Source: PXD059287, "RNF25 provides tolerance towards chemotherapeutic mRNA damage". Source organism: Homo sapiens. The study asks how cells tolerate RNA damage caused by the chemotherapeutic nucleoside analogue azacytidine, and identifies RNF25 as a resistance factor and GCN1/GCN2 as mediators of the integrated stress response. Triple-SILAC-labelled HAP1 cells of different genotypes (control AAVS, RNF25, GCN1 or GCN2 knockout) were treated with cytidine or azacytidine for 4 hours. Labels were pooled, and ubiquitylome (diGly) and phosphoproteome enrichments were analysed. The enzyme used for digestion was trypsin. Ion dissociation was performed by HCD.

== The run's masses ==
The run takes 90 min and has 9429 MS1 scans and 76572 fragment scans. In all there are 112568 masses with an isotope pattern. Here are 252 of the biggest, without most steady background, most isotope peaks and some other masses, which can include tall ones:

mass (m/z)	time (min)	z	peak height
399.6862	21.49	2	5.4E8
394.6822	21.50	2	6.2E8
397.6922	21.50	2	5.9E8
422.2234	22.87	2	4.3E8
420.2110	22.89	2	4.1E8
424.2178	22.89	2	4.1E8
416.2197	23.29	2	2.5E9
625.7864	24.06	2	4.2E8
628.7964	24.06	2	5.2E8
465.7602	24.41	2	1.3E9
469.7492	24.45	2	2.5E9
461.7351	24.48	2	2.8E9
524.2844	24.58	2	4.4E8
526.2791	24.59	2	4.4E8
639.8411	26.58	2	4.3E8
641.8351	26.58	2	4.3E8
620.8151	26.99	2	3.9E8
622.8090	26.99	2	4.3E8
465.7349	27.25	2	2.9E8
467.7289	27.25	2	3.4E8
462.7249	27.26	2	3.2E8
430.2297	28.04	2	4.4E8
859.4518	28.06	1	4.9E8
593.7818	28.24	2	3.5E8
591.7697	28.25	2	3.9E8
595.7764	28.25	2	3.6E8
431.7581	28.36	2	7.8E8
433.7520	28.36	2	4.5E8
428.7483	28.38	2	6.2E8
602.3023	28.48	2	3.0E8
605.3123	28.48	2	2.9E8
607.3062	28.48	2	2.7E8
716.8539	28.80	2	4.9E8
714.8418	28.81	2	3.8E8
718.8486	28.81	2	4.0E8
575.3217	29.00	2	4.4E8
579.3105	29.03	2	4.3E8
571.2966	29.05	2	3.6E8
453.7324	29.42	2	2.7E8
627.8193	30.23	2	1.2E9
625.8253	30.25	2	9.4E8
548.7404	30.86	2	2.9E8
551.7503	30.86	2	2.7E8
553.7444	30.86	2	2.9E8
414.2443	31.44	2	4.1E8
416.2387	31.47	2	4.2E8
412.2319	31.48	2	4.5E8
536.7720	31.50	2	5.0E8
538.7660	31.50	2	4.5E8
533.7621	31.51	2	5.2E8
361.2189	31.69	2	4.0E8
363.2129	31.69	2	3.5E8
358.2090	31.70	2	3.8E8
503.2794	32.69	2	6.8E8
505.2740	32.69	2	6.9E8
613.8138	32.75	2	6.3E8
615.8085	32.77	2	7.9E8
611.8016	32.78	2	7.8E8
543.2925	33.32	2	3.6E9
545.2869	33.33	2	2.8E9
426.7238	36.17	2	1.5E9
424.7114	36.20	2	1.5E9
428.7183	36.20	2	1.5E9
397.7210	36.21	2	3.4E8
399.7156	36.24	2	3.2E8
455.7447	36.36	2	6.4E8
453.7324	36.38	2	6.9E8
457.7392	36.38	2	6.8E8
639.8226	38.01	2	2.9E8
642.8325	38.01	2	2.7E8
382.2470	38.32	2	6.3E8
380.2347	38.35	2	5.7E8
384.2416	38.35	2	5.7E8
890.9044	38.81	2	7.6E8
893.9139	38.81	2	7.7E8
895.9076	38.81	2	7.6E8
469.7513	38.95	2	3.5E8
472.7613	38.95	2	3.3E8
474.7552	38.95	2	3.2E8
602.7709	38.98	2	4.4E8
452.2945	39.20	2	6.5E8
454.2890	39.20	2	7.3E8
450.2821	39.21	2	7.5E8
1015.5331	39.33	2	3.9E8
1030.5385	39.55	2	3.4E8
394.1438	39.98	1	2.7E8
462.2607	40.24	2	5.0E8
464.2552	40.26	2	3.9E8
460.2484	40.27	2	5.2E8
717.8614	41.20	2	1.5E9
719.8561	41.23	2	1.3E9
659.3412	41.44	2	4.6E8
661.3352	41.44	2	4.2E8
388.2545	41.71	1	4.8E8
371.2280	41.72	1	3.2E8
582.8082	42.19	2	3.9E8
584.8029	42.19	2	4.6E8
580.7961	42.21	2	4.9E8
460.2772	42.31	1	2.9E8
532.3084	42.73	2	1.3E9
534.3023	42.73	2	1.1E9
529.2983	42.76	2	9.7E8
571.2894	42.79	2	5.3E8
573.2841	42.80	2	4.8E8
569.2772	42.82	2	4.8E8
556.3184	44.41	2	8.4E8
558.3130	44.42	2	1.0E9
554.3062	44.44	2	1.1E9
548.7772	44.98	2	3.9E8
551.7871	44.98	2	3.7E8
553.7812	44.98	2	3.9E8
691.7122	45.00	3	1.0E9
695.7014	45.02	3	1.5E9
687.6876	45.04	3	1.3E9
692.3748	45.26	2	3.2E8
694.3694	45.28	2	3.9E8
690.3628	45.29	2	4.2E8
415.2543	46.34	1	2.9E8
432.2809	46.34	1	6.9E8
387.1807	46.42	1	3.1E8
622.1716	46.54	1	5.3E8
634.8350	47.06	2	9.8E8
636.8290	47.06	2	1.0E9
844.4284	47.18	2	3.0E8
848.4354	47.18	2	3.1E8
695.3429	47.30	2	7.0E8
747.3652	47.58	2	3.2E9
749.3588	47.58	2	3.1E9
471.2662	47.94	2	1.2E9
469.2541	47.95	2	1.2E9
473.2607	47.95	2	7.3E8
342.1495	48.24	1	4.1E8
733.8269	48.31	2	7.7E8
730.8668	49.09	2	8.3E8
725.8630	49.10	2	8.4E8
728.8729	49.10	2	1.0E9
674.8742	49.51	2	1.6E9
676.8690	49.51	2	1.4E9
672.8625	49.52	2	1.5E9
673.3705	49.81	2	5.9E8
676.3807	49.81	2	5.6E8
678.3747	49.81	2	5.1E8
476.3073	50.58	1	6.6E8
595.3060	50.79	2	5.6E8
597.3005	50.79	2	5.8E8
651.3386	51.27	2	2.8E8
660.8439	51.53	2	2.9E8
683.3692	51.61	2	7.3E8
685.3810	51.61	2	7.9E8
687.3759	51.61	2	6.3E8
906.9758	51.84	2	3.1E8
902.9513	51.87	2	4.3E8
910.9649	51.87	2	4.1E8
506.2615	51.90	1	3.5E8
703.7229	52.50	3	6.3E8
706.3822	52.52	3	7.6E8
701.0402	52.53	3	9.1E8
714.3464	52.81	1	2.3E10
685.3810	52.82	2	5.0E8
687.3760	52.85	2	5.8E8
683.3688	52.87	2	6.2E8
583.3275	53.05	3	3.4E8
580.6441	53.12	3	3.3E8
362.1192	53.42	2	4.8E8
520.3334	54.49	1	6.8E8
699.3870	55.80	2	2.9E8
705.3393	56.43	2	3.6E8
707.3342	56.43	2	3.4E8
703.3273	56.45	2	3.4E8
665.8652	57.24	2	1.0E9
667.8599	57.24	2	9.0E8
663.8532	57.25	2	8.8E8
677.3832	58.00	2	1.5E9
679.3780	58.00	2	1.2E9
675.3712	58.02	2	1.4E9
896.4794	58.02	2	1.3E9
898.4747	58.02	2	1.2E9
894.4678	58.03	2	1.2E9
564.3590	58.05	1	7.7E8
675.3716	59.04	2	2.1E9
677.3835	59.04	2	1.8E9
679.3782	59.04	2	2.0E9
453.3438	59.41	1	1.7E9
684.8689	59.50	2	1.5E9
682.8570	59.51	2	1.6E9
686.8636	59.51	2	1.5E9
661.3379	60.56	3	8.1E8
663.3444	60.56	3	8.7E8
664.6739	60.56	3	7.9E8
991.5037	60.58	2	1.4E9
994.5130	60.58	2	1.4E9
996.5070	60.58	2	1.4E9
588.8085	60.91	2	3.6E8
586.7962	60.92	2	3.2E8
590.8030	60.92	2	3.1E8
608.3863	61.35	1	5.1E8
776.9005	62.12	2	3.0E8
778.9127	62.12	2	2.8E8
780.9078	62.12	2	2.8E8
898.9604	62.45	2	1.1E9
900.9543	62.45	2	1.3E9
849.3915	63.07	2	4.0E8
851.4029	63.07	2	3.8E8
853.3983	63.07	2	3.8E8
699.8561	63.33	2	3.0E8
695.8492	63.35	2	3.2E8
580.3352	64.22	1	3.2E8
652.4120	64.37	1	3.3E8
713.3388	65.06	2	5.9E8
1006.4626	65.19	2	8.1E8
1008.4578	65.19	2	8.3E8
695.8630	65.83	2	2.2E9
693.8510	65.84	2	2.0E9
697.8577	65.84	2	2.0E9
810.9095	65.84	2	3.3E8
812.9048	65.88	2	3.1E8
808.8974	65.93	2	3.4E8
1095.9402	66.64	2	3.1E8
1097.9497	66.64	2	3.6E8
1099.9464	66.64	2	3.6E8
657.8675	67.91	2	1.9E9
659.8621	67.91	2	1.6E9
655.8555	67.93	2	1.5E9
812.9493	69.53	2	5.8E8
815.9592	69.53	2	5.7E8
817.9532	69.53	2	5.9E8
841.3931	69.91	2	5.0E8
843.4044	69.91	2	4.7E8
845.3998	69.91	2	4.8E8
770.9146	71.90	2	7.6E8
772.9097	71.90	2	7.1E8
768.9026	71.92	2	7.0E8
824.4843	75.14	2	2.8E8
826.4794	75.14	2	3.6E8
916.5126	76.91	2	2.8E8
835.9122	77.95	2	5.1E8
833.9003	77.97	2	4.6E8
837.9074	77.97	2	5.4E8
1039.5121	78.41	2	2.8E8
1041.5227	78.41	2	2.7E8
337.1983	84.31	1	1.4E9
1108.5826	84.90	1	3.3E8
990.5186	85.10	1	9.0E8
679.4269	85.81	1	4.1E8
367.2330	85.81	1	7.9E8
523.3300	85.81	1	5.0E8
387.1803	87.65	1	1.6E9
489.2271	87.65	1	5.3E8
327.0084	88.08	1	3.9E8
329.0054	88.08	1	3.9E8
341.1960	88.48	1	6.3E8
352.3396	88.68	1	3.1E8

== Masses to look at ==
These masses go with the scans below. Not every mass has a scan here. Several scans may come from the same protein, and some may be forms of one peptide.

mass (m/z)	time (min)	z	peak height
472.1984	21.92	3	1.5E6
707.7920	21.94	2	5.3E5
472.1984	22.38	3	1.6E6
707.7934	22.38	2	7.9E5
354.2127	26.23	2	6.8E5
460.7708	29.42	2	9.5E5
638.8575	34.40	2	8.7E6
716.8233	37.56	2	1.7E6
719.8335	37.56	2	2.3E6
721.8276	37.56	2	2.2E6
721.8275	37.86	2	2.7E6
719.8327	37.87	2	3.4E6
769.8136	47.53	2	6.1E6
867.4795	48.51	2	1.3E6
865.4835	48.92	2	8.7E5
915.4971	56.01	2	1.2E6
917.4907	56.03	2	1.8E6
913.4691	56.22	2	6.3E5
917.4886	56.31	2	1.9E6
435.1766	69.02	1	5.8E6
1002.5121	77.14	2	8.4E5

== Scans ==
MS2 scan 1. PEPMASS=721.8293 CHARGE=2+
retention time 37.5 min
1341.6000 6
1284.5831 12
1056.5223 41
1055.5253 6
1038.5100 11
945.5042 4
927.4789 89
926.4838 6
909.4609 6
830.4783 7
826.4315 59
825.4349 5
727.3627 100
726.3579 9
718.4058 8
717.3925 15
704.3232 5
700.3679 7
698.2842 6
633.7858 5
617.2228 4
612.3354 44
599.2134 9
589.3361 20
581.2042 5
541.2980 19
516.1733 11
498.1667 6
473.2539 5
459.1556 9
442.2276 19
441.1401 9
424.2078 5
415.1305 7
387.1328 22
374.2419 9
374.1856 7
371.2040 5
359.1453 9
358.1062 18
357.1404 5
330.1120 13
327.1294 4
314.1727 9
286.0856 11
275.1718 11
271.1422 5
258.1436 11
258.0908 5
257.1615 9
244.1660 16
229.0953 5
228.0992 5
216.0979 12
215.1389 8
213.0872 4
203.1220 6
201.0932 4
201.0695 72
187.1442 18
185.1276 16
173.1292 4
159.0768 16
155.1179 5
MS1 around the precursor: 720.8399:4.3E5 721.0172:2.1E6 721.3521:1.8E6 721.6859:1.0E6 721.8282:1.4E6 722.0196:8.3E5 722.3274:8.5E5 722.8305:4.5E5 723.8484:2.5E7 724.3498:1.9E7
Proposed peptide: TGC[+125.0477]ETVDAVQER[+10.0083] (90%)
Protein: Isoform 8 of SUN domain-containing protein 1 (SUN1, O94901-9) (or a close relative)
Peak identities: 185.13 is y1 | 314.17 is y2 | 442.23 is y3 | 541.30 is y4 | 612.34 is y5 | 727.36 is y6 | 826.43 is y7 | 927.48 is y8 | 1056.52 is y9 | 1284.58 is y10 | 1341.60 is y11 | 159.08 is b2 | 387.13 is b3 | 516.17 is b4 | 617.22 is b5 | 909.46 is y8-18 | 1038.51 is y9-18 | 633.79 is y10-18^2 | 498.17 is b4-18 | 599.21 is b5-18 | 698.28 is b6-18 | 258.09 is internal-GC[+125.0477]-28 | 286.09 is internal-GC[+125.0477] | 330.11 is internal-C[+125.0477]E-28 | 358.11 is internal-C[+125.0477]E | 415.13 is internal-GC[+125.0477]E | 459.16 is internal-C[+125.0477]ET

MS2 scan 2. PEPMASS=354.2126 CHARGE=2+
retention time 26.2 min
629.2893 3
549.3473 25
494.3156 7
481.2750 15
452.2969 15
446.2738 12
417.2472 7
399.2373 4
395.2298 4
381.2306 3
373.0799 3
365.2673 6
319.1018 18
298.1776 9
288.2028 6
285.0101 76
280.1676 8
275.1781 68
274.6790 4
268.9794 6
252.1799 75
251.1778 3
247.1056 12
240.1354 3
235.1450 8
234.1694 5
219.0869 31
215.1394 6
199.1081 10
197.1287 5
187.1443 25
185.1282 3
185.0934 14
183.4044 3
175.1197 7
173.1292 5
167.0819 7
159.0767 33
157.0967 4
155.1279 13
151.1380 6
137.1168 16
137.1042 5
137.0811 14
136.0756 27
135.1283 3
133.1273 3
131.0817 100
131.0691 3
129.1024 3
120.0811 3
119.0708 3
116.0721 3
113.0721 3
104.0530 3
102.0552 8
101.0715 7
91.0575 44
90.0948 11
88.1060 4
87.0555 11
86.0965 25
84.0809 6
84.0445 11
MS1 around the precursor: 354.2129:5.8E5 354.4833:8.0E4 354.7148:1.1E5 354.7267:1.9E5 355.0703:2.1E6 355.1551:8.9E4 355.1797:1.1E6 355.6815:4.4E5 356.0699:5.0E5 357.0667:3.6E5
Proposed peptide: SAPSIPK[Label:13C(6)15N(2)] (50%); or SAPSLPK[Label:13C(6)15N(2)] (50%)
Protein: Malate dehydrogenase, cytoplasmic (MDH1, P40925) (or a close relative)
Peak identities (first sequence): 155.13 is y1 | 252.18 is y2 | 365.27 is y3 | 452.30 is y4 | 549.35 is y5 | 275.18 is y5^2 | 159.08 is b2 | 137.12 is y1-18 | 234.17 is y2-18 | 131.08 is a2 | 157.10 is internal-PS-28 | 167.08 is internal-PS-18 | 185.09 is internal-PS | 280.17 is internal-PSI-18 | 298.18 is internal-PSI | 395.23 is internal-PSIP | 86.10 is imm L/I

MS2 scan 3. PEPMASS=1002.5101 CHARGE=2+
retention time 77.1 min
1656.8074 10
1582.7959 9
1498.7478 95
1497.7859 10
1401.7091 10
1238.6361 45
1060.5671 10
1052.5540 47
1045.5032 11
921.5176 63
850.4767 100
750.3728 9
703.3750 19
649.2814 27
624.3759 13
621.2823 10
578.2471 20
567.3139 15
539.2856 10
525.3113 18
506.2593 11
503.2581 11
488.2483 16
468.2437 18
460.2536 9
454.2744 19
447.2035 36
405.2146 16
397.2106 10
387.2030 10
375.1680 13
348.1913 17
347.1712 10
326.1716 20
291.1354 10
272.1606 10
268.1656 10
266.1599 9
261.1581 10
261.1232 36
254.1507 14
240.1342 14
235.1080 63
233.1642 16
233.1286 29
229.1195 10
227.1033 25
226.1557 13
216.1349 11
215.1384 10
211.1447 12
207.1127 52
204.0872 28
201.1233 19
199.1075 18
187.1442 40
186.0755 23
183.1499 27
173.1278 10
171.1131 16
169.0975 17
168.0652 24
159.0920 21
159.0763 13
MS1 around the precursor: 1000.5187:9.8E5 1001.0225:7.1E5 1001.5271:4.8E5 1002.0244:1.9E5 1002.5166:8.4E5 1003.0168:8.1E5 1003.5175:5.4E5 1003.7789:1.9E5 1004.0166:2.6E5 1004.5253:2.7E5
Proposed peptide: SFIGTPYWMAPEVAAVEK[Label:13C(6)15N(2)] (99%)
Protein: Mitogen-activated protein kinase kinase kinase kinase 5 (MAP4K5, Q9Y4K4)
Peak identities: 454.27 is y4 | 525.31 is y5 | 624.38 is y6 | 850.48 is y8 | 921.52 is y9 | 1052.55 is y10 | 1238.64 is y11 | 1401.71 is y12 | 1498.75 is y13 | 1656.81 is y15 | 235.11 is b2 | 348.19 is b3 | 405.21 is b4 | 506.26 is b5 | 266.16 is y2-18 | 387.20 is b4-18 | 488.25 is b5-18 | 207.11 is a2 | 159.08 is internal-GT | 169.10 is internal-AP | 171.11 is internal-IG | 199.11 is internal-TP | 201.12 is internal-EV-28 | 227.10 is internal-PE | 229.12 is internal-EV | 233.13 is internal-PY-28 | 233.16 is internal-FI-28 | 254.15 is internal-IGT-18 | 261.12 is internal-PY | 261.16 is internal-FI | 272.16 is internal-IGT | 326.17 is internal-PEV | 397.21 is internal-APEV | 447.20 is internal-PYW | 468.24 is internal-PEVAA | 567.31 is internal-PEVAAV | 578.25 is internal-PYWM | 649.28 is internal-PYWMA | 159.09 is imm W

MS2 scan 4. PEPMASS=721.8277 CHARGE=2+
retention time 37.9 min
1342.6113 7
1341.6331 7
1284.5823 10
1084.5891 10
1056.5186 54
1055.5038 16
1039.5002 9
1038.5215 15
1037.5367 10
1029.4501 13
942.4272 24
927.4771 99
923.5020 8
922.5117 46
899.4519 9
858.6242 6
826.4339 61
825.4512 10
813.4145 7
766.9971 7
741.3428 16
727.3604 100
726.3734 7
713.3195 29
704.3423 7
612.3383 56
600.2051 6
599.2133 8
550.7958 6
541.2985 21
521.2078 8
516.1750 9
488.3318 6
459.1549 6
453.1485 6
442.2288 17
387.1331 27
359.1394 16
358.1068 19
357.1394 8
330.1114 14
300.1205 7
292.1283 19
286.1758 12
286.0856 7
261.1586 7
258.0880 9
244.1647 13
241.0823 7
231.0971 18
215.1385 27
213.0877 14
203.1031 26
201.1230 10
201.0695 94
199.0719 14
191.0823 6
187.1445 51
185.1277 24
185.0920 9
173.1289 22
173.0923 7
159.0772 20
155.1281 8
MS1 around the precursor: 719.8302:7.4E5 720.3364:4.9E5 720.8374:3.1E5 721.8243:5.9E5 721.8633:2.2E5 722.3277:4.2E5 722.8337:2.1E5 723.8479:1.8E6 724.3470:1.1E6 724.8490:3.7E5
The same precursor as scan 1 and at about the same time. The peaks in common include scan 1's y3, y4, y5, y6, y7, y8, y9 and y10.
Proposed peptide: TGC[+125.0477]ETVDAVQER[+10.0083] (90%)
Protein: Isoform 8 of SUN domain-containing protein 1 (SUN1, O94901-9) (or a close relative)
Peak identities: 185.13 is y1 | 442.23 is y3 | 541.30 is y4 | 612.34 is y5 | 727.36 is y6 | 826.43 is y7 | 927.48 is y8 | 1056.52 is y9 | 1284.58 is y10 | 159.08 is b2 | 387.13 is b3 | 516.18 is b4 | 1038.52 is y9-18 | 1039.50 is y9-17 | 599.21 is b5-18 | 359.14 is a3 | 713.32 is precursor-17^2 | 173.13 is internal-TV-28 | 201.12 is internal-TV | 203.10 is internal-ET-28 | 213.09 is internal-ET-18 | 231.10 is internal-ET | 286.09 is internal-GC[+125.0477] | 330.11 is internal-C[+125.0477]E-28 | 358.11 is internal-C[+125.0477]E | 459.15 is internal-C[+125.0477]ET

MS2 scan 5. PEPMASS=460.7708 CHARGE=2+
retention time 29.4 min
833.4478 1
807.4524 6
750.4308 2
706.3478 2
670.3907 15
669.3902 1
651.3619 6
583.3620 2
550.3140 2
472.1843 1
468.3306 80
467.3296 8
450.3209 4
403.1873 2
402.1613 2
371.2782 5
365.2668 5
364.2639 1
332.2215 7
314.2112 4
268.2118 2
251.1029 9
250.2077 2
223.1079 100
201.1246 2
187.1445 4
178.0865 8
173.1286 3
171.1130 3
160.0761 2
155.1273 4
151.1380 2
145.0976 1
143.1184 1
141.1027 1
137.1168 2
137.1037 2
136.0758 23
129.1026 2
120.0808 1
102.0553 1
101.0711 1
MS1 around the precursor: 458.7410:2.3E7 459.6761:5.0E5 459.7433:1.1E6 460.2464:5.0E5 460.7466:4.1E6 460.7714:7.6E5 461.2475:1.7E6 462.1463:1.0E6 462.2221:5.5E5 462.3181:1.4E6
Proposed peptide: LGVTANDVK[Label:2H(4)] (90%)
Protein: Malate dehydrogenase, cytoplasmic (MDH1, P40925)
Peak identities: 151.14 is y1 | 250.21 is y2 | 550.31 is y5 | 651.36 is y6 | 750.43 is y7 | 807.45 is y8 | 171.11 is b2 | 143.12 is a2

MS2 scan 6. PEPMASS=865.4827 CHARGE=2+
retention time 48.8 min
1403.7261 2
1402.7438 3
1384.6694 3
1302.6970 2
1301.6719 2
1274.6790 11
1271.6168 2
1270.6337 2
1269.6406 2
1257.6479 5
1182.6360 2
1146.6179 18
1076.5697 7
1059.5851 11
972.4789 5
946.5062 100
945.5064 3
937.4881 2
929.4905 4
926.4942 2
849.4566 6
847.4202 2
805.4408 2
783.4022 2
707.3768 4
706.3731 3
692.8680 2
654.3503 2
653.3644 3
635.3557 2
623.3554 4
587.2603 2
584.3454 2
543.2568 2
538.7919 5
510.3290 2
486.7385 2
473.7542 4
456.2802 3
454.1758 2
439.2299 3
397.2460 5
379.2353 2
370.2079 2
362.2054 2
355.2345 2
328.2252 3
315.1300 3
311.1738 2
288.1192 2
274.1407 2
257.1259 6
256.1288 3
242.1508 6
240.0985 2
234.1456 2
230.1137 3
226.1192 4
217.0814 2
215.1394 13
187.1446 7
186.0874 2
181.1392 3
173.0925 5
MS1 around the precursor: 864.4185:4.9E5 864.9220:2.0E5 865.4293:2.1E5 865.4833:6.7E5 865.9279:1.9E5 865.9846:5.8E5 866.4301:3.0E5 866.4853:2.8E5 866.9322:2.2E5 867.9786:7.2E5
Proposed peptide: TLLQQSLPPESQQVR[Label:13C(6)] (99%)
Protein: ADP-ribosylation factor-binding protein GGA1 (GGA1, Q9UJY5)
Peak identities: 181.14 is y1 | 623.36 is y5 | 849.46 is y7 | 946.51 is y8 | 473.75 is y8^2 | 1059.59 is y9 | 1146.62 is y10 | 1274.68 is y11 | 1402.74 is y12 | 215.14 is b2 | 328.23 is b3 | 456.28 is b4 | 584.35 is b5 | 929.49 is y8-17 | 1257.65 is y11-17 | 692.87 is y12-18^2 | 653.36 is b6-18 | 654.35 is b6-17 | 187.14 is a2 | 217.08 is internal-ES | 242.15 is internal-LQ | 257.13 is internal-QQ | 355.23 is internal-LLQ | 370.21 is internal-LQQ

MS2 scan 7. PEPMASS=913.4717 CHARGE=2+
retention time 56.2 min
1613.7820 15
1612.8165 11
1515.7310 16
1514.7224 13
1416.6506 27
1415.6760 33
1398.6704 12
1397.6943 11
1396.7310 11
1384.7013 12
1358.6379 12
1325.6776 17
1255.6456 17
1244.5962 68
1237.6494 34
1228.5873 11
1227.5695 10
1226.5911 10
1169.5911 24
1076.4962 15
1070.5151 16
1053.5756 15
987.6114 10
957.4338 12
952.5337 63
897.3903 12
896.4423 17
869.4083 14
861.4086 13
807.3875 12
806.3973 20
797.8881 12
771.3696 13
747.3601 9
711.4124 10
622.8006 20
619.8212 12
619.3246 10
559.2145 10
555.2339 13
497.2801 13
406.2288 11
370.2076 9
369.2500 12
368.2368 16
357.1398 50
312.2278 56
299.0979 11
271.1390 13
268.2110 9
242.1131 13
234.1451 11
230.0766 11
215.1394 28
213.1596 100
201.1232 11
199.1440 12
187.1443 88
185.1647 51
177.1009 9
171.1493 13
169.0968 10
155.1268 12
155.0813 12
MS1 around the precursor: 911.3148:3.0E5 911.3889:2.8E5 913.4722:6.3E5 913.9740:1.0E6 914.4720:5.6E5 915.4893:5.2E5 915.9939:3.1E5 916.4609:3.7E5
Proposed peptide: VIVVGNPANTNC[+125.0477]LTASK (90%)
Protein: Malate dehydrogenase, cytoplasmic (MDH1, P40925)
Peak identities: 234.15 is y2 | 406.23 is y4 | 747.36 is y6 | 861.41 is y7 | 1076.50 is y9 | 1244.60 is y11 | 622.80 is y11^2 | 1358.64 is y12 | 1415.68 is y13 | 1514.72 is y14 | 1613.78 is y15 | 807.39 is y15^2 | 213.16 is b2 | 312.23 is b3 | 1226.59 is y11-18 | 1227.57 is y11-17 | 185.16 is a2 | 271.14 is internal-VGN | 369.25 is internal-IVVG | 370.21 is internal-VVGN | 1515.73 is y14 iso1

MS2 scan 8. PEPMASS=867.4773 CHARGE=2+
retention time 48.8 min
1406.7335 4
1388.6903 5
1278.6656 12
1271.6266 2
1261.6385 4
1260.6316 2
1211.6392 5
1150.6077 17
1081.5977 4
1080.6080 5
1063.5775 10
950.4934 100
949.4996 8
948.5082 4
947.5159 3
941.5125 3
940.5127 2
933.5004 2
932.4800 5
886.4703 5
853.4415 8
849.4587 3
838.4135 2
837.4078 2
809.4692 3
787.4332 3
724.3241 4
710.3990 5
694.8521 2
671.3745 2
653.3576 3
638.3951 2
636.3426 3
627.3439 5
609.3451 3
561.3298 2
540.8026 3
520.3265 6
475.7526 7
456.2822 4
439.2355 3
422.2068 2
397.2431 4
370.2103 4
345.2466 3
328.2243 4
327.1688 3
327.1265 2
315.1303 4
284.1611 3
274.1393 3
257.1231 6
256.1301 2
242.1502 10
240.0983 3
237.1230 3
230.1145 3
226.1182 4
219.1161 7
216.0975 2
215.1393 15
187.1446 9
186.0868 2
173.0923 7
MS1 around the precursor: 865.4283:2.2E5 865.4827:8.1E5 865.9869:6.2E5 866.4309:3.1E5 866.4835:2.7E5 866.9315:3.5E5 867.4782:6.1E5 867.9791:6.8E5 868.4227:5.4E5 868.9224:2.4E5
Compared with scan 6, this peptide measures about 3.99 Da heavier. The peaks in common include scan 6's b2, b3 and b4. Shifted by that mass, divided by the ion's charge: that scan's y5 to 627.34, y7 to 853.44, y8 to 950.49, y8^2 to 475.75, y9 to 1063.58.
Proposed peptide: TLLQQSLPPESQQVR[Label:13C(6)15N(4)] (99%)
Protein: ADP-ribosylation factor-binding protein GGA1 (GGA1, Q9UJY5)
Peak identities: 627.34 is y5 | 853.44 is y7 | 950.49 is y8 | 475.75 is y8^2 | 1063.58 is y9 | 1150.61 is y10 | 1278.67 is y11 | 1406.73 is y12 | 215.14 is b2 | 328.22 is b3 | 456.28 is b4 | 671.37 is b6 | 932.48 is y8-18 | 1261.64 is y11-17 | 694.85 is y12-18^2 | 653.36 is b6-18 | 187.14 is a2 | 216.10 is internal-QS | 242.15 is internal-LQ | 257.12 is internal-QQ | 370.21 is internal-LQQ

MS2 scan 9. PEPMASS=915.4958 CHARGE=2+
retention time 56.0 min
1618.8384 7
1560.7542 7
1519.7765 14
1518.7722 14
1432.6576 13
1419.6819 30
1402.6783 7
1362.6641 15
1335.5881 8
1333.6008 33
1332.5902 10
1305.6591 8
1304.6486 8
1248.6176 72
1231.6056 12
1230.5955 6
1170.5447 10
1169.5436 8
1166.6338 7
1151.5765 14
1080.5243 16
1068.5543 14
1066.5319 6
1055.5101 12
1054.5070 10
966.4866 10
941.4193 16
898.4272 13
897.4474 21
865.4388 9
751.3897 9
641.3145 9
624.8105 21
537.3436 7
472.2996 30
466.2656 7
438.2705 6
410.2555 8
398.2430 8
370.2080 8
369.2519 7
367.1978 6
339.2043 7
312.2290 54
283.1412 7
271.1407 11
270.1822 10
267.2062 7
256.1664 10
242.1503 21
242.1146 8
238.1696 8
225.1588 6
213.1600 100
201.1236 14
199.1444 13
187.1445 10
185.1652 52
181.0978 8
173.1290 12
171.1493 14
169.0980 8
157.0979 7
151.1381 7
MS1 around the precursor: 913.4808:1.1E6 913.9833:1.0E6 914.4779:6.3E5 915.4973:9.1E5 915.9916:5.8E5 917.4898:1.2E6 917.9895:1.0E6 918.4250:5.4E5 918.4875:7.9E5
Against scan 7, this peptide measures about 4.05 Da heavier. Shared peaks include that scan's b2 and b3. Moved by the same mass, divided by the ion's charge: scan 7's y7 to 865.44, y9 to 1080.52, y11 to 1248.62, y11^2 to 624.81, y12 to 1362.66.
Proposed peptide: VIVVGNPANTNC[+125.0477]LTASK[+4.0251] (90%)
Protein: Malate dehydrogenase, cytoplasmic (MDH1, P40925)
Peak identities: 151.14 is y1 | 238.17 is y2 | 410.26 is y4 | 751.39 is y6 | 865.44 is y7 | 966.49 is y8 | 1080.52 is y9 | 1151.58 is y10 | 1248.62 is y11 | 624.81 is y11^2 | 1362.66 is y12 | 1419.68 is y13 | 213.16 is b2 | 312.23 is b3 | 1231.61 is y11-17 | 185.17 is a2 | 157.10 is internal-VG | 169.10 is internal-PA | 171.15 is internal-VV-28 | 199.14 is internal-VV | 256.17 is internal-VVG | 271.14 is internal-VGN | 283.14 is internal-NPA | 369.25 is internal-IVVG | 370.21 is internal-VVGN

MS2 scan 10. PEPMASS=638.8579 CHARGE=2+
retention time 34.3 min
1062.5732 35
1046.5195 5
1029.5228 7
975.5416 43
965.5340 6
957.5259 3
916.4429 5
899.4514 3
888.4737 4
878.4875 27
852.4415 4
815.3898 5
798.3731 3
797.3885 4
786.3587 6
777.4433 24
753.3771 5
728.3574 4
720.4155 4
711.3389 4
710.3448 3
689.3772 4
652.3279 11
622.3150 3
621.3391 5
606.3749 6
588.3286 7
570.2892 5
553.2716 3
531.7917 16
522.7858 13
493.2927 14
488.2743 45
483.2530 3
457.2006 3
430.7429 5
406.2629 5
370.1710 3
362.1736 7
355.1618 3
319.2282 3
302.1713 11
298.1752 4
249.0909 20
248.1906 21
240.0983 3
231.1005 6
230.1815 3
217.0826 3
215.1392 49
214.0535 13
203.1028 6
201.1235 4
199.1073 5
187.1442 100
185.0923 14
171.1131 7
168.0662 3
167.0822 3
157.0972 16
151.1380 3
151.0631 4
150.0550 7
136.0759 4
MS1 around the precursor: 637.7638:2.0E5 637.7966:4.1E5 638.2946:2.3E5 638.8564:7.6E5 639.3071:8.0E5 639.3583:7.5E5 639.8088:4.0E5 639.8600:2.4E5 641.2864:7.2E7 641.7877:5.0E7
Proposed peptide: TLSPTGNISSAPK[Label:2H(4)] (99%)
Protein: Isoform 8 of SUN domain-containing protein 1 (SUN1, O94901-9) (or a close relative)
Peak identities: 151.14 is y1 | 248.19 is y2 | 319.23 is y3 | 406.26 is y4 | 493.29 is y5 | 606.37 is y6 | 720.42 is y7 | 777.44 is y8 | 878.49 is y9 | 975.54 is y10 | 488.27 is y10^2 | 1062.57 is y11 | 531.79 is y11^2 | 588.33 is y12^2 | 215.14 is b2 | 302.17 is b3 | 1029.52 is b11 | 230.18 is y2-18 | 430.74 is y9-18^2 | 957.53 is y10-18 | 522.79 is y11-18^2 | 187.14 is a2 | 157.10 is internal-SP-28 | 167.08 is internal-SP-18 | 171.11 is internal-PT-28 | 185.09 is internal-SP | 199.11 is internal-PT | 201.12 is internal-LS | 298.18 is internal-LSP | 370.17 is internal-PTGN | 483.25 is internal-PTGNI | 570.29 is internal-PTGNIS

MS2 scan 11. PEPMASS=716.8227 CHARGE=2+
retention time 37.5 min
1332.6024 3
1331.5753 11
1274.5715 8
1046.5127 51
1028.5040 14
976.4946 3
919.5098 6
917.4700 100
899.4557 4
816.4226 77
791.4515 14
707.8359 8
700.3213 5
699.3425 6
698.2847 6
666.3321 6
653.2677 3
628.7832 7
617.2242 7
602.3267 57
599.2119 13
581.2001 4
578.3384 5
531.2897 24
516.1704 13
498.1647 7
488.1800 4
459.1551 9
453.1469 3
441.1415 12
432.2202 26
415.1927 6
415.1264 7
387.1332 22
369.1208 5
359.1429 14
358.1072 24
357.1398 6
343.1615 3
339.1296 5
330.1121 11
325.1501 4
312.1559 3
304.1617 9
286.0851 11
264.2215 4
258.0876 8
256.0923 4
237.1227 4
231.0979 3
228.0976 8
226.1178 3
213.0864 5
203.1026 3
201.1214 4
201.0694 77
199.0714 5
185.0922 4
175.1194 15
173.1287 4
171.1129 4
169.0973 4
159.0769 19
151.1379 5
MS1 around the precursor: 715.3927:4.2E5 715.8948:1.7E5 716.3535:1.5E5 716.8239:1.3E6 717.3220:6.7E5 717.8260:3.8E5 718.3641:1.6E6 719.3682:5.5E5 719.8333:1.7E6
Relative to scan 4, this peptide measures about 10.01 Da lighter. Shared peaks include scan 4's b2 and b3. Shifted by that mass: that scan's y1 to 175.12, y3 to 432.22, y4 to 531.29, y5 to 602.33, y7 to 816.42.
Proposed peptide: TGC[+125.0477]ETVDAVQER (90%)
Protein: Isoform 8 of SUN domain-containing protein 1 (SUN1, O94901-9) (or a close relative)
Peak identities: 175.12 is y1 | 304.16 is y2 | 432.22 is y3 | 531.29 is y4 | 602.33 is y5 | 816.42 is y7 | 917.47 is y8 | 1046.51 is y9 | 1274.57 is y10 | 159.08 is b2 | 387.13 is b3 | 617.22 is b5 | 415.19 is y3-17 | 699.34 is y6-18 | 700.32 is y6-17 | 899.46 is y8-18 | 1028.50 is y9-18 | 628.78 is y10-18^2 | 369.12 is b3-18 | 498.16 is b4-18 | 599.21 is b5-18 | 698.28 is b6-18 | 359.14 is a3 | 171.11 is internal-AV | 203.10 is internal-ET-28 | 213.09 is internal-ET-18 | 231.10 is internal-ET | 286.09 is internal-GC[+125.0477] | 330.11 is internal-C[+125.0477]E-28 | 358.11 is internal-C[+125.0477]E | 415.13 is internal-GC[+125.0477]E | 441.14 is internal-C[+125.0477]ET-18 | 459.16 is internal-C[+125.0477]ET

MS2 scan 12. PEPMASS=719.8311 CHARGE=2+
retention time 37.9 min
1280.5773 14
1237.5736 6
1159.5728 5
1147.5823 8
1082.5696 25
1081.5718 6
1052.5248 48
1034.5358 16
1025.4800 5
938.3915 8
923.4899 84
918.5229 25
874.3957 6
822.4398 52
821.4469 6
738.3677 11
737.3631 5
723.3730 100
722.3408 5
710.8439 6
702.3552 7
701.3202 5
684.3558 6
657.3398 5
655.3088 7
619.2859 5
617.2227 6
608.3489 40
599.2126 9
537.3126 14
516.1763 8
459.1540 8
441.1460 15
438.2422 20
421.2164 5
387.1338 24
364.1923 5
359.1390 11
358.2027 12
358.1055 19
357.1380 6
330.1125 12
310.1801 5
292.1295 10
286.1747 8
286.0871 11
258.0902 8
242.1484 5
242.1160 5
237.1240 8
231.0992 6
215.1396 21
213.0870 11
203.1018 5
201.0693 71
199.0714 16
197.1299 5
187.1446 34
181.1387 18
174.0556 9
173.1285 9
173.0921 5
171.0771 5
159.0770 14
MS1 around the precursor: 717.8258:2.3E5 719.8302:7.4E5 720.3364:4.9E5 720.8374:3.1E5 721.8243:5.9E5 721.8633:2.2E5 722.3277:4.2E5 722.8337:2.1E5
Against scan 11, the neutral mass is about 6.02 Da heavier. Recurring here: that scan's b2, b3 and b5. Moved by the same mass: that scan's y1 to 181.14, y2 to 310.18, y3 to 438.24, y4 to 537.31, y5 to 608.35.
Proposed peptide: TGC[+125.0477]ETVDAVQER[+6.0201] (90%)
Protein: Isoform 8 of SUN domain-containing protein 1 (SUN1, O94901-9) (or a close relative)
Peak identities: 181.14 is y1 | 310.18 is y2 | 438.24 is y3 | 537.31 is y4 | 608.35 is y5 | 723.37 is y6 | 822.44 is y7 | 923.49 is y8 | 1052.52 is y9 | 1280.58 is y10 | 159.08 is b2 | 387.13 is b3 | 516.18 is b4 | 617.22 is b5 | 421.22 is y3-17 | 1034.54 is y9-18 | 599.21 is b5-18 | 359.14 is a3 | 203.10 is internal-ET-28 | 213.09 is internal-ET-18 | 231.10 is internal-ET | 258.09 is internal-GC[+125.0477]-28 | 286.09 is internal-GC[+125.0477] | 330.11 is internal-C[+125.0477]E-28 | 358.11 is internal-C[+125.0477]E | 441.15 is internal-C[+125.0477]ET-18 | 459.15 is internal-C[+125.0477]ET

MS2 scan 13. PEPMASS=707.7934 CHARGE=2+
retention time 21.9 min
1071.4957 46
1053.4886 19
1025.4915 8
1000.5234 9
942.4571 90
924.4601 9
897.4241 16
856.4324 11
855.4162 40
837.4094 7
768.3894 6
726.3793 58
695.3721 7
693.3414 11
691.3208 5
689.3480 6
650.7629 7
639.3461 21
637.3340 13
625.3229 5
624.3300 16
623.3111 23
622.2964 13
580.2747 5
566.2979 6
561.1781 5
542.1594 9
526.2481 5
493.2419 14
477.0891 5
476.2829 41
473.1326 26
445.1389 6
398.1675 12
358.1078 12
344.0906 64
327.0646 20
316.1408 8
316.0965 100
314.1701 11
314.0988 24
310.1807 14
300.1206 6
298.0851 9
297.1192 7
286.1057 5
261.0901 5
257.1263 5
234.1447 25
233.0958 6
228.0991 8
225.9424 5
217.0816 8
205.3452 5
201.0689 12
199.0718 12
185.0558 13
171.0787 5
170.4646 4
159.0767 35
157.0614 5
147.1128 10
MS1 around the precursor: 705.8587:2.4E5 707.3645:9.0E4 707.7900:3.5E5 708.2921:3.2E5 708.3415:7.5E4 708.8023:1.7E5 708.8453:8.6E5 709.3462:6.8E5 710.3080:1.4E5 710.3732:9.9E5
Proposed peptide: DC[+125.0477]ESESYK[+114.0429]SK (90%)
Protein: Isoform 8 of SUN domain-containing protein 1 (SUN1, O94901-9) (or a close relative)
Peak identities: 147.11 is y1 | 234.14 is y2 | 476.28 is y3 | 639.35 is y4 | 726.38 is y5 | 855.42 is y6 | 942.46 is y7 | 1071.50 is y8 | 344.09 is b2 | 473.13 is b3 | 837.41 is y6-18 | 1053.49 is y8-18 | 542.16 is b4-18 | 316.10 is a2 | 445.14 is a3 | 199.07 is internal-ES-18 | 217.08 is internal-ES | 358.11 is internal-C[+125.0477]E | 493.24 is internal-SYK[+114.0429] | 580.27 is internal-SYK[+114.0429]S

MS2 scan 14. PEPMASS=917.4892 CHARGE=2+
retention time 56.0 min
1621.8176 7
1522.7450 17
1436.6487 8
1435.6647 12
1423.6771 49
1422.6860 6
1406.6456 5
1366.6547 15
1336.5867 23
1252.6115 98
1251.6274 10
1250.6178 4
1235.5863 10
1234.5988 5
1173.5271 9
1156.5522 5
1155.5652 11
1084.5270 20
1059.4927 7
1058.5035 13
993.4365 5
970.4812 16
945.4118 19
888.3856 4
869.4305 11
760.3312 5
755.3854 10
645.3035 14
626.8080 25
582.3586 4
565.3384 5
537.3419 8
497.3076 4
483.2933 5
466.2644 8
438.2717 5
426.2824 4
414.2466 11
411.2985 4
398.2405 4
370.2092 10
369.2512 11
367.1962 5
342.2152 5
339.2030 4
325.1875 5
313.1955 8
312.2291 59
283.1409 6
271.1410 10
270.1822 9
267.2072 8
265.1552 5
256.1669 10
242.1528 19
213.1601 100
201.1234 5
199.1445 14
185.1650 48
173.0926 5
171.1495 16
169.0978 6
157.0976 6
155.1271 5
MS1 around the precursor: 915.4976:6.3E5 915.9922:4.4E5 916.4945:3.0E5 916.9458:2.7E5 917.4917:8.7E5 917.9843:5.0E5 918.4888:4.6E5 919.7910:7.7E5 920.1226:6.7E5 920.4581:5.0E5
Against scan 7, this peptide measures about 8.03 Da heavier. Shared peaks include that scan's b2 and b3. Moved by the same mass, divided by the ion's charge: scan 7's y6 to 755.39, y7 to 869.43, y9 to 1084.53, y11 to 1252.61, y11^2 to 626.81.
Proposed peptide: VIVVGNPANTNC[+125.0477]LTASK[+8.0142] (90%)
Protein: Malate dehydrogenase, cytoplasmic (MDH1, P40925)
Peak identities: 155.13 is y1 | 313.20 is y3 | 414.25 is y4 | 755.39 is y6 | 869.43 is y7 | 970.48 is y8 | 1084.53 is y9 | 1155.57 is y10 | 1252.61 is y11 | 626.81 is y11^2 | 1366.65 is y12 | 1423.68 is y13 | 1522.75 is y14 | 1621.82 is y15 | 213.16 is b2 | 312.23 is b3 | 411.30 is b4 | 582.36 is b6 | 1234.60 is y11-18 | 1235.59 is y11-17 | 1406.65 is y13-17 | 565.34 is b6-17 | 185.17 is a2 | 157.10 is internal-VG | 169.10 is internal-PA | 171.15 is internal-VV-28 | 173.09 is internal-TA | 199.14 is internal-VV | 256.17 is internal-VVG | 271.14 is internal-VGN | 283.14 is internal-NPA | 369.25 is internal-IVVG | 370.21 is internal-VVGN

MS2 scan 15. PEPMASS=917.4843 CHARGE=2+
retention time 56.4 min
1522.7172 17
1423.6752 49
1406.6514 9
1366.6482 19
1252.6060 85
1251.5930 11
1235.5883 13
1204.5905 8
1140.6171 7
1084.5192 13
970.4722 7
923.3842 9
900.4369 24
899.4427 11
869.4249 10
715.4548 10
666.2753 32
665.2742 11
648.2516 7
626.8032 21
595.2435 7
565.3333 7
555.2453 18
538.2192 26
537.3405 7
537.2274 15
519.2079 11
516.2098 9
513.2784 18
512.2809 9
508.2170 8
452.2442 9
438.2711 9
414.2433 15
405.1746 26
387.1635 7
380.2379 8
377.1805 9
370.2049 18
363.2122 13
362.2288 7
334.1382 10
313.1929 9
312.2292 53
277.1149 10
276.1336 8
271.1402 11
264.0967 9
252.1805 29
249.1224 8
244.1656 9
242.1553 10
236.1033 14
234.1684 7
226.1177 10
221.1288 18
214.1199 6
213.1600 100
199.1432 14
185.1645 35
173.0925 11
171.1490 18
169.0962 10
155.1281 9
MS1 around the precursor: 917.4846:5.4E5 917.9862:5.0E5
Same precursor as scan 14 and at about the same time. Recurring here: that scan's y7, y8, y9, y11, y11^2, y12, y13 and y14.
Proposed peptide: VIVVGNPANTNC[+125.0477]LTASK[+8.0142] (90%)
Protein: Malate dehydrogenase, cytoplasmic (MDH1, P40925)
Peak identities: 155.13 is y1 | 242.16 is y2 | 313.19 is y3 | 414.24 is y4 | 869.42 is y7 | 970.47 is y8 | 1084.52 is y9 | 1252.61 is y11 | 626.80 is y11^2 | 1366.65 is y12 | 1423.68 is y13 | 1522.72 is y14 | 213.16 is b2 | 312.23 is b3 | 1235.59 is y11-17 | 1406.65 is y13-17 | 565.33 is b6-17 | 185.16 is a2 | 169.10 is internal-PA | 171.15 is internal-VV-28 | 173.09 is internal-TA | 199.14 is internal-VV | 271.14 is internal-VGN | 370.20 is internal-VVGN

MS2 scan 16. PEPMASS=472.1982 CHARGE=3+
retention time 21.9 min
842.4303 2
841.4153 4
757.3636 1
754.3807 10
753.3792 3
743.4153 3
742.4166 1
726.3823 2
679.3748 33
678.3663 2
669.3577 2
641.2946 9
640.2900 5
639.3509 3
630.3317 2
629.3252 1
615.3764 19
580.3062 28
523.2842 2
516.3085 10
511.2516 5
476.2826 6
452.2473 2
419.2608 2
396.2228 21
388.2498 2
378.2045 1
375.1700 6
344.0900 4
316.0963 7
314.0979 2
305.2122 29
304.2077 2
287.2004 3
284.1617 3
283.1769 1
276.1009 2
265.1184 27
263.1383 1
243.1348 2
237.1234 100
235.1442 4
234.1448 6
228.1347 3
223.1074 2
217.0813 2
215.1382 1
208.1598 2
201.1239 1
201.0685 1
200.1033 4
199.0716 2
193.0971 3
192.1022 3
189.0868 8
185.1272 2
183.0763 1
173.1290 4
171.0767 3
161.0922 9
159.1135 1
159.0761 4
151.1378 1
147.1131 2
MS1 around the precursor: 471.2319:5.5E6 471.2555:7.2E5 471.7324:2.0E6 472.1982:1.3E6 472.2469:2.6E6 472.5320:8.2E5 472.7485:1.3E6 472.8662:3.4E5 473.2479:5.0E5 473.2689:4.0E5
Same neutral mass as scan 13, at another charge and at about the same time. Shared peaks include scan 13's b2, y1, y2, y3, y4 and y5.
Proposed peptide: DC[+125.0477]ESESYK[+114.0429]SK (90%)
Protein: Isoform 8 of SUN domain-containing protein 1 (SUN1, O94901-9) (or a close relative)
Peak identities: 147.11 is y1 | 234.14 is y2 | 476.28 is y3 | 639.35 is y4 | 726.38 is y5 | 344.09 is b2 | 316.10 is a2

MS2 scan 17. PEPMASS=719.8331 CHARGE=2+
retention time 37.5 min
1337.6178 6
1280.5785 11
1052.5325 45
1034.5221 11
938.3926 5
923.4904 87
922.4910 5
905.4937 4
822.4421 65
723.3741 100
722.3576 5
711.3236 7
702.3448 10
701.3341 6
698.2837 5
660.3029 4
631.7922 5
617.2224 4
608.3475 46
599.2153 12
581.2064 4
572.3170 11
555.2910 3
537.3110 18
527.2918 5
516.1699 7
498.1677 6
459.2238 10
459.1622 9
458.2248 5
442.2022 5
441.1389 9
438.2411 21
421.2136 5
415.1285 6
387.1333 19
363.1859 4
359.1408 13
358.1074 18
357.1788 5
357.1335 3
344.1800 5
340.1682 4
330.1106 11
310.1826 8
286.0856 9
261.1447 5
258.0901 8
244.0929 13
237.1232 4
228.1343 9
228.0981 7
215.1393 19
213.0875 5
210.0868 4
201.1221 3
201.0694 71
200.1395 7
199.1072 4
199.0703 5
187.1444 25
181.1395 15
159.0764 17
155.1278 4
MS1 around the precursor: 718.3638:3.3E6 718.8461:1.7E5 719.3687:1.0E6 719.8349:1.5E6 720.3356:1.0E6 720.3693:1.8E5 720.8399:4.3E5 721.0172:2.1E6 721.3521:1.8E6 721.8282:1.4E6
The same precursor as scan 12 and at about the same time. The peaks in common include scan 12's y3, y4, y5, y6, y7, y8, y9 and y10.
Proposed peptide: TGC[+125.0477]ETVDAVQER[+6.0201] (90%)
Protein: Isoform 8 of SUN domain-containing protein 1 (SUN1, O94901-9) (or a close relative)
Peak identities: 181.14 is y1 | 310.18 is y2 | 438.24 is y3 | 537.31 is y4 | 608.35 is y5 | 723.37 is y6 | 822.44 is y7 | 923.49 is y8 | 1052.53 is y9 | 1280.58 is y10 | 1337.62 is y11 | 159.08 is b2 | 387.13 is b3 | 617.22 is b5 | 421.21 is y3-17 | 1034.52 is y9-18 | 631.79 is y10-18^2 | 660.30 is y11-18^2 | 498.17 is b4-18 | 599.22 is b5-18 | 698.28 is b6-18 | 359.14 is a3 | 711.32 is precursor-17^2 | 200.14 is internal-VQ-28 | 201.12 is internal-TV | 228.13 is internal-VQ | 258.09 is internal-GC[+125.0477]-28 | 286.09 is internal-GC[+125.0477] | 330.11 is internal-C[+125.0477]E-28 | 357.18 is internal-VQE | 358.11 is internal-C[+125.0477]E | 415.13 is internal-GC[+125.0477]E

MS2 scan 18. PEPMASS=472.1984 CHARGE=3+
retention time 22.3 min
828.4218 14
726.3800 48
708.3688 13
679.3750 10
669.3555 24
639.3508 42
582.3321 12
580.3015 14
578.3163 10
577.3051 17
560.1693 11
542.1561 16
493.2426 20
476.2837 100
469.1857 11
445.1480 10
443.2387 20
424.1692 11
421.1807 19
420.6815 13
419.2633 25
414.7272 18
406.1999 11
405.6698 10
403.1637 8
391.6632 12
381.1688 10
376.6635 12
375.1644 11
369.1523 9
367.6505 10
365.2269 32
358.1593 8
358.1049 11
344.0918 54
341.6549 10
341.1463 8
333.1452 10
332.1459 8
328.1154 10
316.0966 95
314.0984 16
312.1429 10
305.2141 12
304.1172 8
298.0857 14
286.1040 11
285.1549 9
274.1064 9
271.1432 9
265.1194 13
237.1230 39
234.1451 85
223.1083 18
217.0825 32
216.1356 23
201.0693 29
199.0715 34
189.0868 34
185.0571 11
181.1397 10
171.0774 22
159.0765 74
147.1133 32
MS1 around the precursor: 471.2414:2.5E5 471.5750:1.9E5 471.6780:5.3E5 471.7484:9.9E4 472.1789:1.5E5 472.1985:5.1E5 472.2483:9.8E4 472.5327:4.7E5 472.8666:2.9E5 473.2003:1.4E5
Same precursor as scan 16 and at about the same time. Shared peaks include that scan's b2, y1, y2, y3, y4 and y5.
Proposed peptide: DC[+125.0477]ESESYK[+114.0429]SK (90%)
Protein: Isoform 8 of SUN domain-containing protein 1 (SUN1, O94901-9) (or a close relative)
Peak identities: 147.11 is y1 | 234.15 is y2 | 476.28 is y3 | 639.35 is y4 | 726.38 is y5 | 344.09 is b2 | 560.17 is b4 | 216.14 is y2-18 | 708.37 is y5-18 | 542.16 is b4-18 | 316.10 is a2 | 286.10 is internal-SES-18 | 304.12 is internal-SES | 493.24 is internal-SYK[+114.0429]

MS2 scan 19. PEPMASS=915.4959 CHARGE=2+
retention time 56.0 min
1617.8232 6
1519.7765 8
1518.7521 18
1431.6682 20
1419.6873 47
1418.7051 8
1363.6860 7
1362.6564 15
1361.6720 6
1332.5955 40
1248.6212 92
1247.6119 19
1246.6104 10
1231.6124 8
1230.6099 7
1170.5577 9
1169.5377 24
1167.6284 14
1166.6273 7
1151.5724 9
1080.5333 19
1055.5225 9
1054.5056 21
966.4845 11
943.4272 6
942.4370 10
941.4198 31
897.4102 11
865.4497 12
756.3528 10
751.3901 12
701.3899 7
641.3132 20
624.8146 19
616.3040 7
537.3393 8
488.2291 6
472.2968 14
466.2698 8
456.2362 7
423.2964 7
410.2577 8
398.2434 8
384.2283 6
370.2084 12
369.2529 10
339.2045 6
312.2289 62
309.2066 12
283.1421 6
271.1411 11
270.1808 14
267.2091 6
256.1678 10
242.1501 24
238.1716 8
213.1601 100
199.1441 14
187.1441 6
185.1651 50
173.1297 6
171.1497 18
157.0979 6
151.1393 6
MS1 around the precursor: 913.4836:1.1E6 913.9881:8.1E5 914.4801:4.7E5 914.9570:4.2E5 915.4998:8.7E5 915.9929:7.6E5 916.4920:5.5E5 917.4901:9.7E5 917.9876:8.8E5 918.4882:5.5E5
The same precursor as scan 9 and at about the same time. Shared peaks include that scan's y7, y8, y9, y10, y11, y11^2, y12 and y13.
Proposed peptide: VIVVGNPANTNC[+125.0477]LTASK[+4.0251] (90%)
Protein: Malate dehydrogenase, cytoplasmic (MDH1, P40925)
Peak identities: 151.14 is y1 | 238.17 is y2 | 309.21 is y3 | 410.26 is y4 | 751.39 is y6 | 865.45 is y7 | 966.48 is y8 | 1080.53 is y9 | 1151.57 is y10 | 1248.62 is y11 | 624.81 is y11^2 | 1362.66 is y12 | 1419.69 is y13 | 1518.75 is y14 | 1617.82 is y15 | 213.16 is b2 | 312.23 is b3 | 1230.61 is y11-18 | 1231.61 is y11-17 | 616.30 is y11-17^2 | 185.17 is a2 | 157.10 is internal-VG | 171.15 is internal-VV-28 | 199.14 is internal-VV | 256.17 is internal-VVG | 271.14 is internal-VGN | 283.14 is internal-NPA | 369.25 is internal-IVVG | 370.21 is internal-VVGN

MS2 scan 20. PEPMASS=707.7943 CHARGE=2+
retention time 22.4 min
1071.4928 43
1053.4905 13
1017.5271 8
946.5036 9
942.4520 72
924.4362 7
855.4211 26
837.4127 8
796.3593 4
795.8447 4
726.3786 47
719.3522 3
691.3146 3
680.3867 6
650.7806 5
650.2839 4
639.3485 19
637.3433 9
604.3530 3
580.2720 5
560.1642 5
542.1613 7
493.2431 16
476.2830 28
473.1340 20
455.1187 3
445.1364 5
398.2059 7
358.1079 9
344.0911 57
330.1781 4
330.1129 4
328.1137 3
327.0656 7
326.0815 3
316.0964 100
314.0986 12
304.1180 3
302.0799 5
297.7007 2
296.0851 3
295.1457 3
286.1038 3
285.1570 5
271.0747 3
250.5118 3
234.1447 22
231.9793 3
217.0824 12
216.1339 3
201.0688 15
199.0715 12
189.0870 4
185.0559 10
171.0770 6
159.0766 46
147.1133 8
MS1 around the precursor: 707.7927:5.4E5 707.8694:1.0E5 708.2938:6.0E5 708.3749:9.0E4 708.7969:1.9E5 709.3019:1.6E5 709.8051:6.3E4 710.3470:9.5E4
The same neutral mass as scan 18, at another charge and at about the same time. The peaks in common include that scan's b2, b4, y1, y2, y3, y4 and y5.
Proposed peptide: DC[+125.0477]ESESYK[+114.0429]SK (90%)
Protein: Isoform 8 of SUN domain-containing protein 1 (SUN1, O94901-9) (or a close relative)
Peak identities: 147.11 is y1 | 234.14 is y2 | 476.28 is y3 | 639.35 is y4 | 726.38 is y5 | 855.42 is y6 | 942.45 is y7 | 1071.49 is y8 | 650.28 is y9^2 | 344.09 is b2 | 473.13 is b3 | 560.16 is b4 | 216.13 is y2-18 | 837.41 is y6-18 | 924.44 is y7-18 | 1053.49 is y8-18 | 326.08 is b2-18 | 455.12 is b3-18 | 316.10 is a2 | 445.14 is a3 | 189.09 is internal-ES-28 | 199.07 is internal-ES-18 | 217.08 is internal-ES | 330.11 is internal-C[+125.0477]E-28 | 330.18 is internal-K[+114.0429]S | 358.11 is internal-C[+125.0477]E | 493.24 is internal-SYK[+114.0429] | 580.27 is internal-SYK[+114.0429]S | 650.78 is y9^2 iso1

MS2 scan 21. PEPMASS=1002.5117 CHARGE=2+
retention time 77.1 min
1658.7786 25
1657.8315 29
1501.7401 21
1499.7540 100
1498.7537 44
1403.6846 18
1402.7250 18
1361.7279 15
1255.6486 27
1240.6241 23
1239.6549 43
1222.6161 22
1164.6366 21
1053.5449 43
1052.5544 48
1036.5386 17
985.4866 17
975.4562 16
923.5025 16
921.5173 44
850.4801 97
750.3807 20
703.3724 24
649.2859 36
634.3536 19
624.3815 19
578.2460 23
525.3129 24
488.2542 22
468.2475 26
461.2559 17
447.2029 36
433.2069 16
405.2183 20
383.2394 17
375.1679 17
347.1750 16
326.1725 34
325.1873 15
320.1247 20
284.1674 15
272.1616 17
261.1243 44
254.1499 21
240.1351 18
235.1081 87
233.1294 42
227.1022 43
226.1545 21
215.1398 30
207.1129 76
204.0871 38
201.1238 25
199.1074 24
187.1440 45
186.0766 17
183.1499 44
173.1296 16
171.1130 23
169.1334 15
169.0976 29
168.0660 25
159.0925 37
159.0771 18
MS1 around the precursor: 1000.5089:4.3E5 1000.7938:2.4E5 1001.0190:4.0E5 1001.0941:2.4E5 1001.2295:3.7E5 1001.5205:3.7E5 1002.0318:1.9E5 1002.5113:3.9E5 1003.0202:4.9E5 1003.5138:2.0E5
Same precursor as scan 3 and at about the same time. Recurring here: scan 3's b2, b4, y5, y6, y8, y9, y10 and y13.
Proposed peptide: SFIGTPYWMAPEVAAVEK[Label:13C(6)15N(2)] (99%)
Protein: Mitogen-activated protein kinase kinase kinase kinase 5 (MAP4K5, Q9Y4K4)
Peak identities: 284.17 is y2 | 383.24 is y3 | 525.31 is y5 | 624.38 is y6 | 850.48 is y8 | 921.52 is y9 | 461.26 is y9^2 | 1052.55 is y10 | 1498.75 is y13 | 235.11 is b2 | 405.22 is b4 | 488.25 is b5-18 | 207.11 is a2 | 254.15 is internal-IGT-18 | 272.16 is internal-IGT | 326.17 is internal-PEV | 447.20 is internal-PYW | 468.25 is internal-PEVAA | 578.25 is internal-PYWM | 649.29 is internal-PYWMA | 159.09 is imm W

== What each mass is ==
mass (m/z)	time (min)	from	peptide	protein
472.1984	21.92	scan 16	DC[+125.0477]ESESYK[+114.0429]SK	SUN1 (or a close relative)
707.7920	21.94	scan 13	DC[+125.0477]ESESYK[+114.0429]SK	SUN1 (or a close relative)
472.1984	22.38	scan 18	DC[+125.0477]ESESYK[+114.0429]SK	SUN1 (or a close relative)
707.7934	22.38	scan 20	DC[+125.0477]ESESYK[+114.0429]SK	SUN1 (or a close relative)
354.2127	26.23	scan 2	SAPSIPK[Label:13C(6)15N(2)] (I or L uncertain)	MDH1 (or a close relative)
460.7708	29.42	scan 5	LGVTANDVK[Label:2H(4)]	MDH1
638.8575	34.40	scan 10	TLSPTGNISSAPK[Label:2H(4)]	SUN1 (or a close relative)
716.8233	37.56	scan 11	TGC[+125.0477]ETVDAVQER	SUN1 (or a close relative)
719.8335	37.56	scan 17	TGC[+125.0477]ETVDAVQER[+6.0201]	SUN1 (or a close relative)
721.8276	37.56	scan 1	TGC[+125.0477]ETVDAVQER[+10.0083]	SUN1 (or a close relative)
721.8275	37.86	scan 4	TGC[+125.0477]ETVDAVQER[+10.0083]	SUN1 (or a close relative)
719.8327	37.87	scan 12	TGC[+125.0477]ETVDAVQER[+6.0201]	SUN1 (or a close relative)
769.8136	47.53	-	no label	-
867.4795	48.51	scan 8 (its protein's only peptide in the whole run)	TLLQQSLPPESQQVR[Label:13C(6)15N(4)]	GGA1 (rests on one peptide)
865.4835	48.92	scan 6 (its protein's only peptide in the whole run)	TLLQQSLPPESQQVR[Label:13C(6)]	GGA1 (rests on one peptide)
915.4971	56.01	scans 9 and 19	VIVVGNPANTNC[+125.0477]LTASK[+4.0251]	MDH1
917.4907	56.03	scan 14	VIVVGNPANTNC[+125.0477]LTASK[+8.0142]	MDH1
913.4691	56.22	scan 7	VIVVGNPANTNC[+125.0477]LTASK	MDH1
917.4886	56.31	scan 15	VIVVGNPANTNC[+125.0477]LTASK[+8.0142]	MDH1
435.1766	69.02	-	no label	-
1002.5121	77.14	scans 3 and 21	SFIGTPYWMAPEVAAVEK[Label:13C(6)15N(2)]	MAP4K5

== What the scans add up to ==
- Scans 1, 4, 10, 11, 12, 13, 16, 17, 18 and 20: 3 peptides of Isoform 8 of SUN domain-containing protein 1 (SUN1, O94901-9). These scans cover residues 271-280, 628-639 and 830-842 of its 916 residues. Each could also come from a close relative.
- Scans 2, 5, 7, 9, 14, 15 and 19: 3 peptides of Malate dehydrogenase, cytoplasmic (MDH1, P40925). These scans cover residues 126-149 and 171-179 of its 334 residues. 1 of the peptides could also come from a close relative.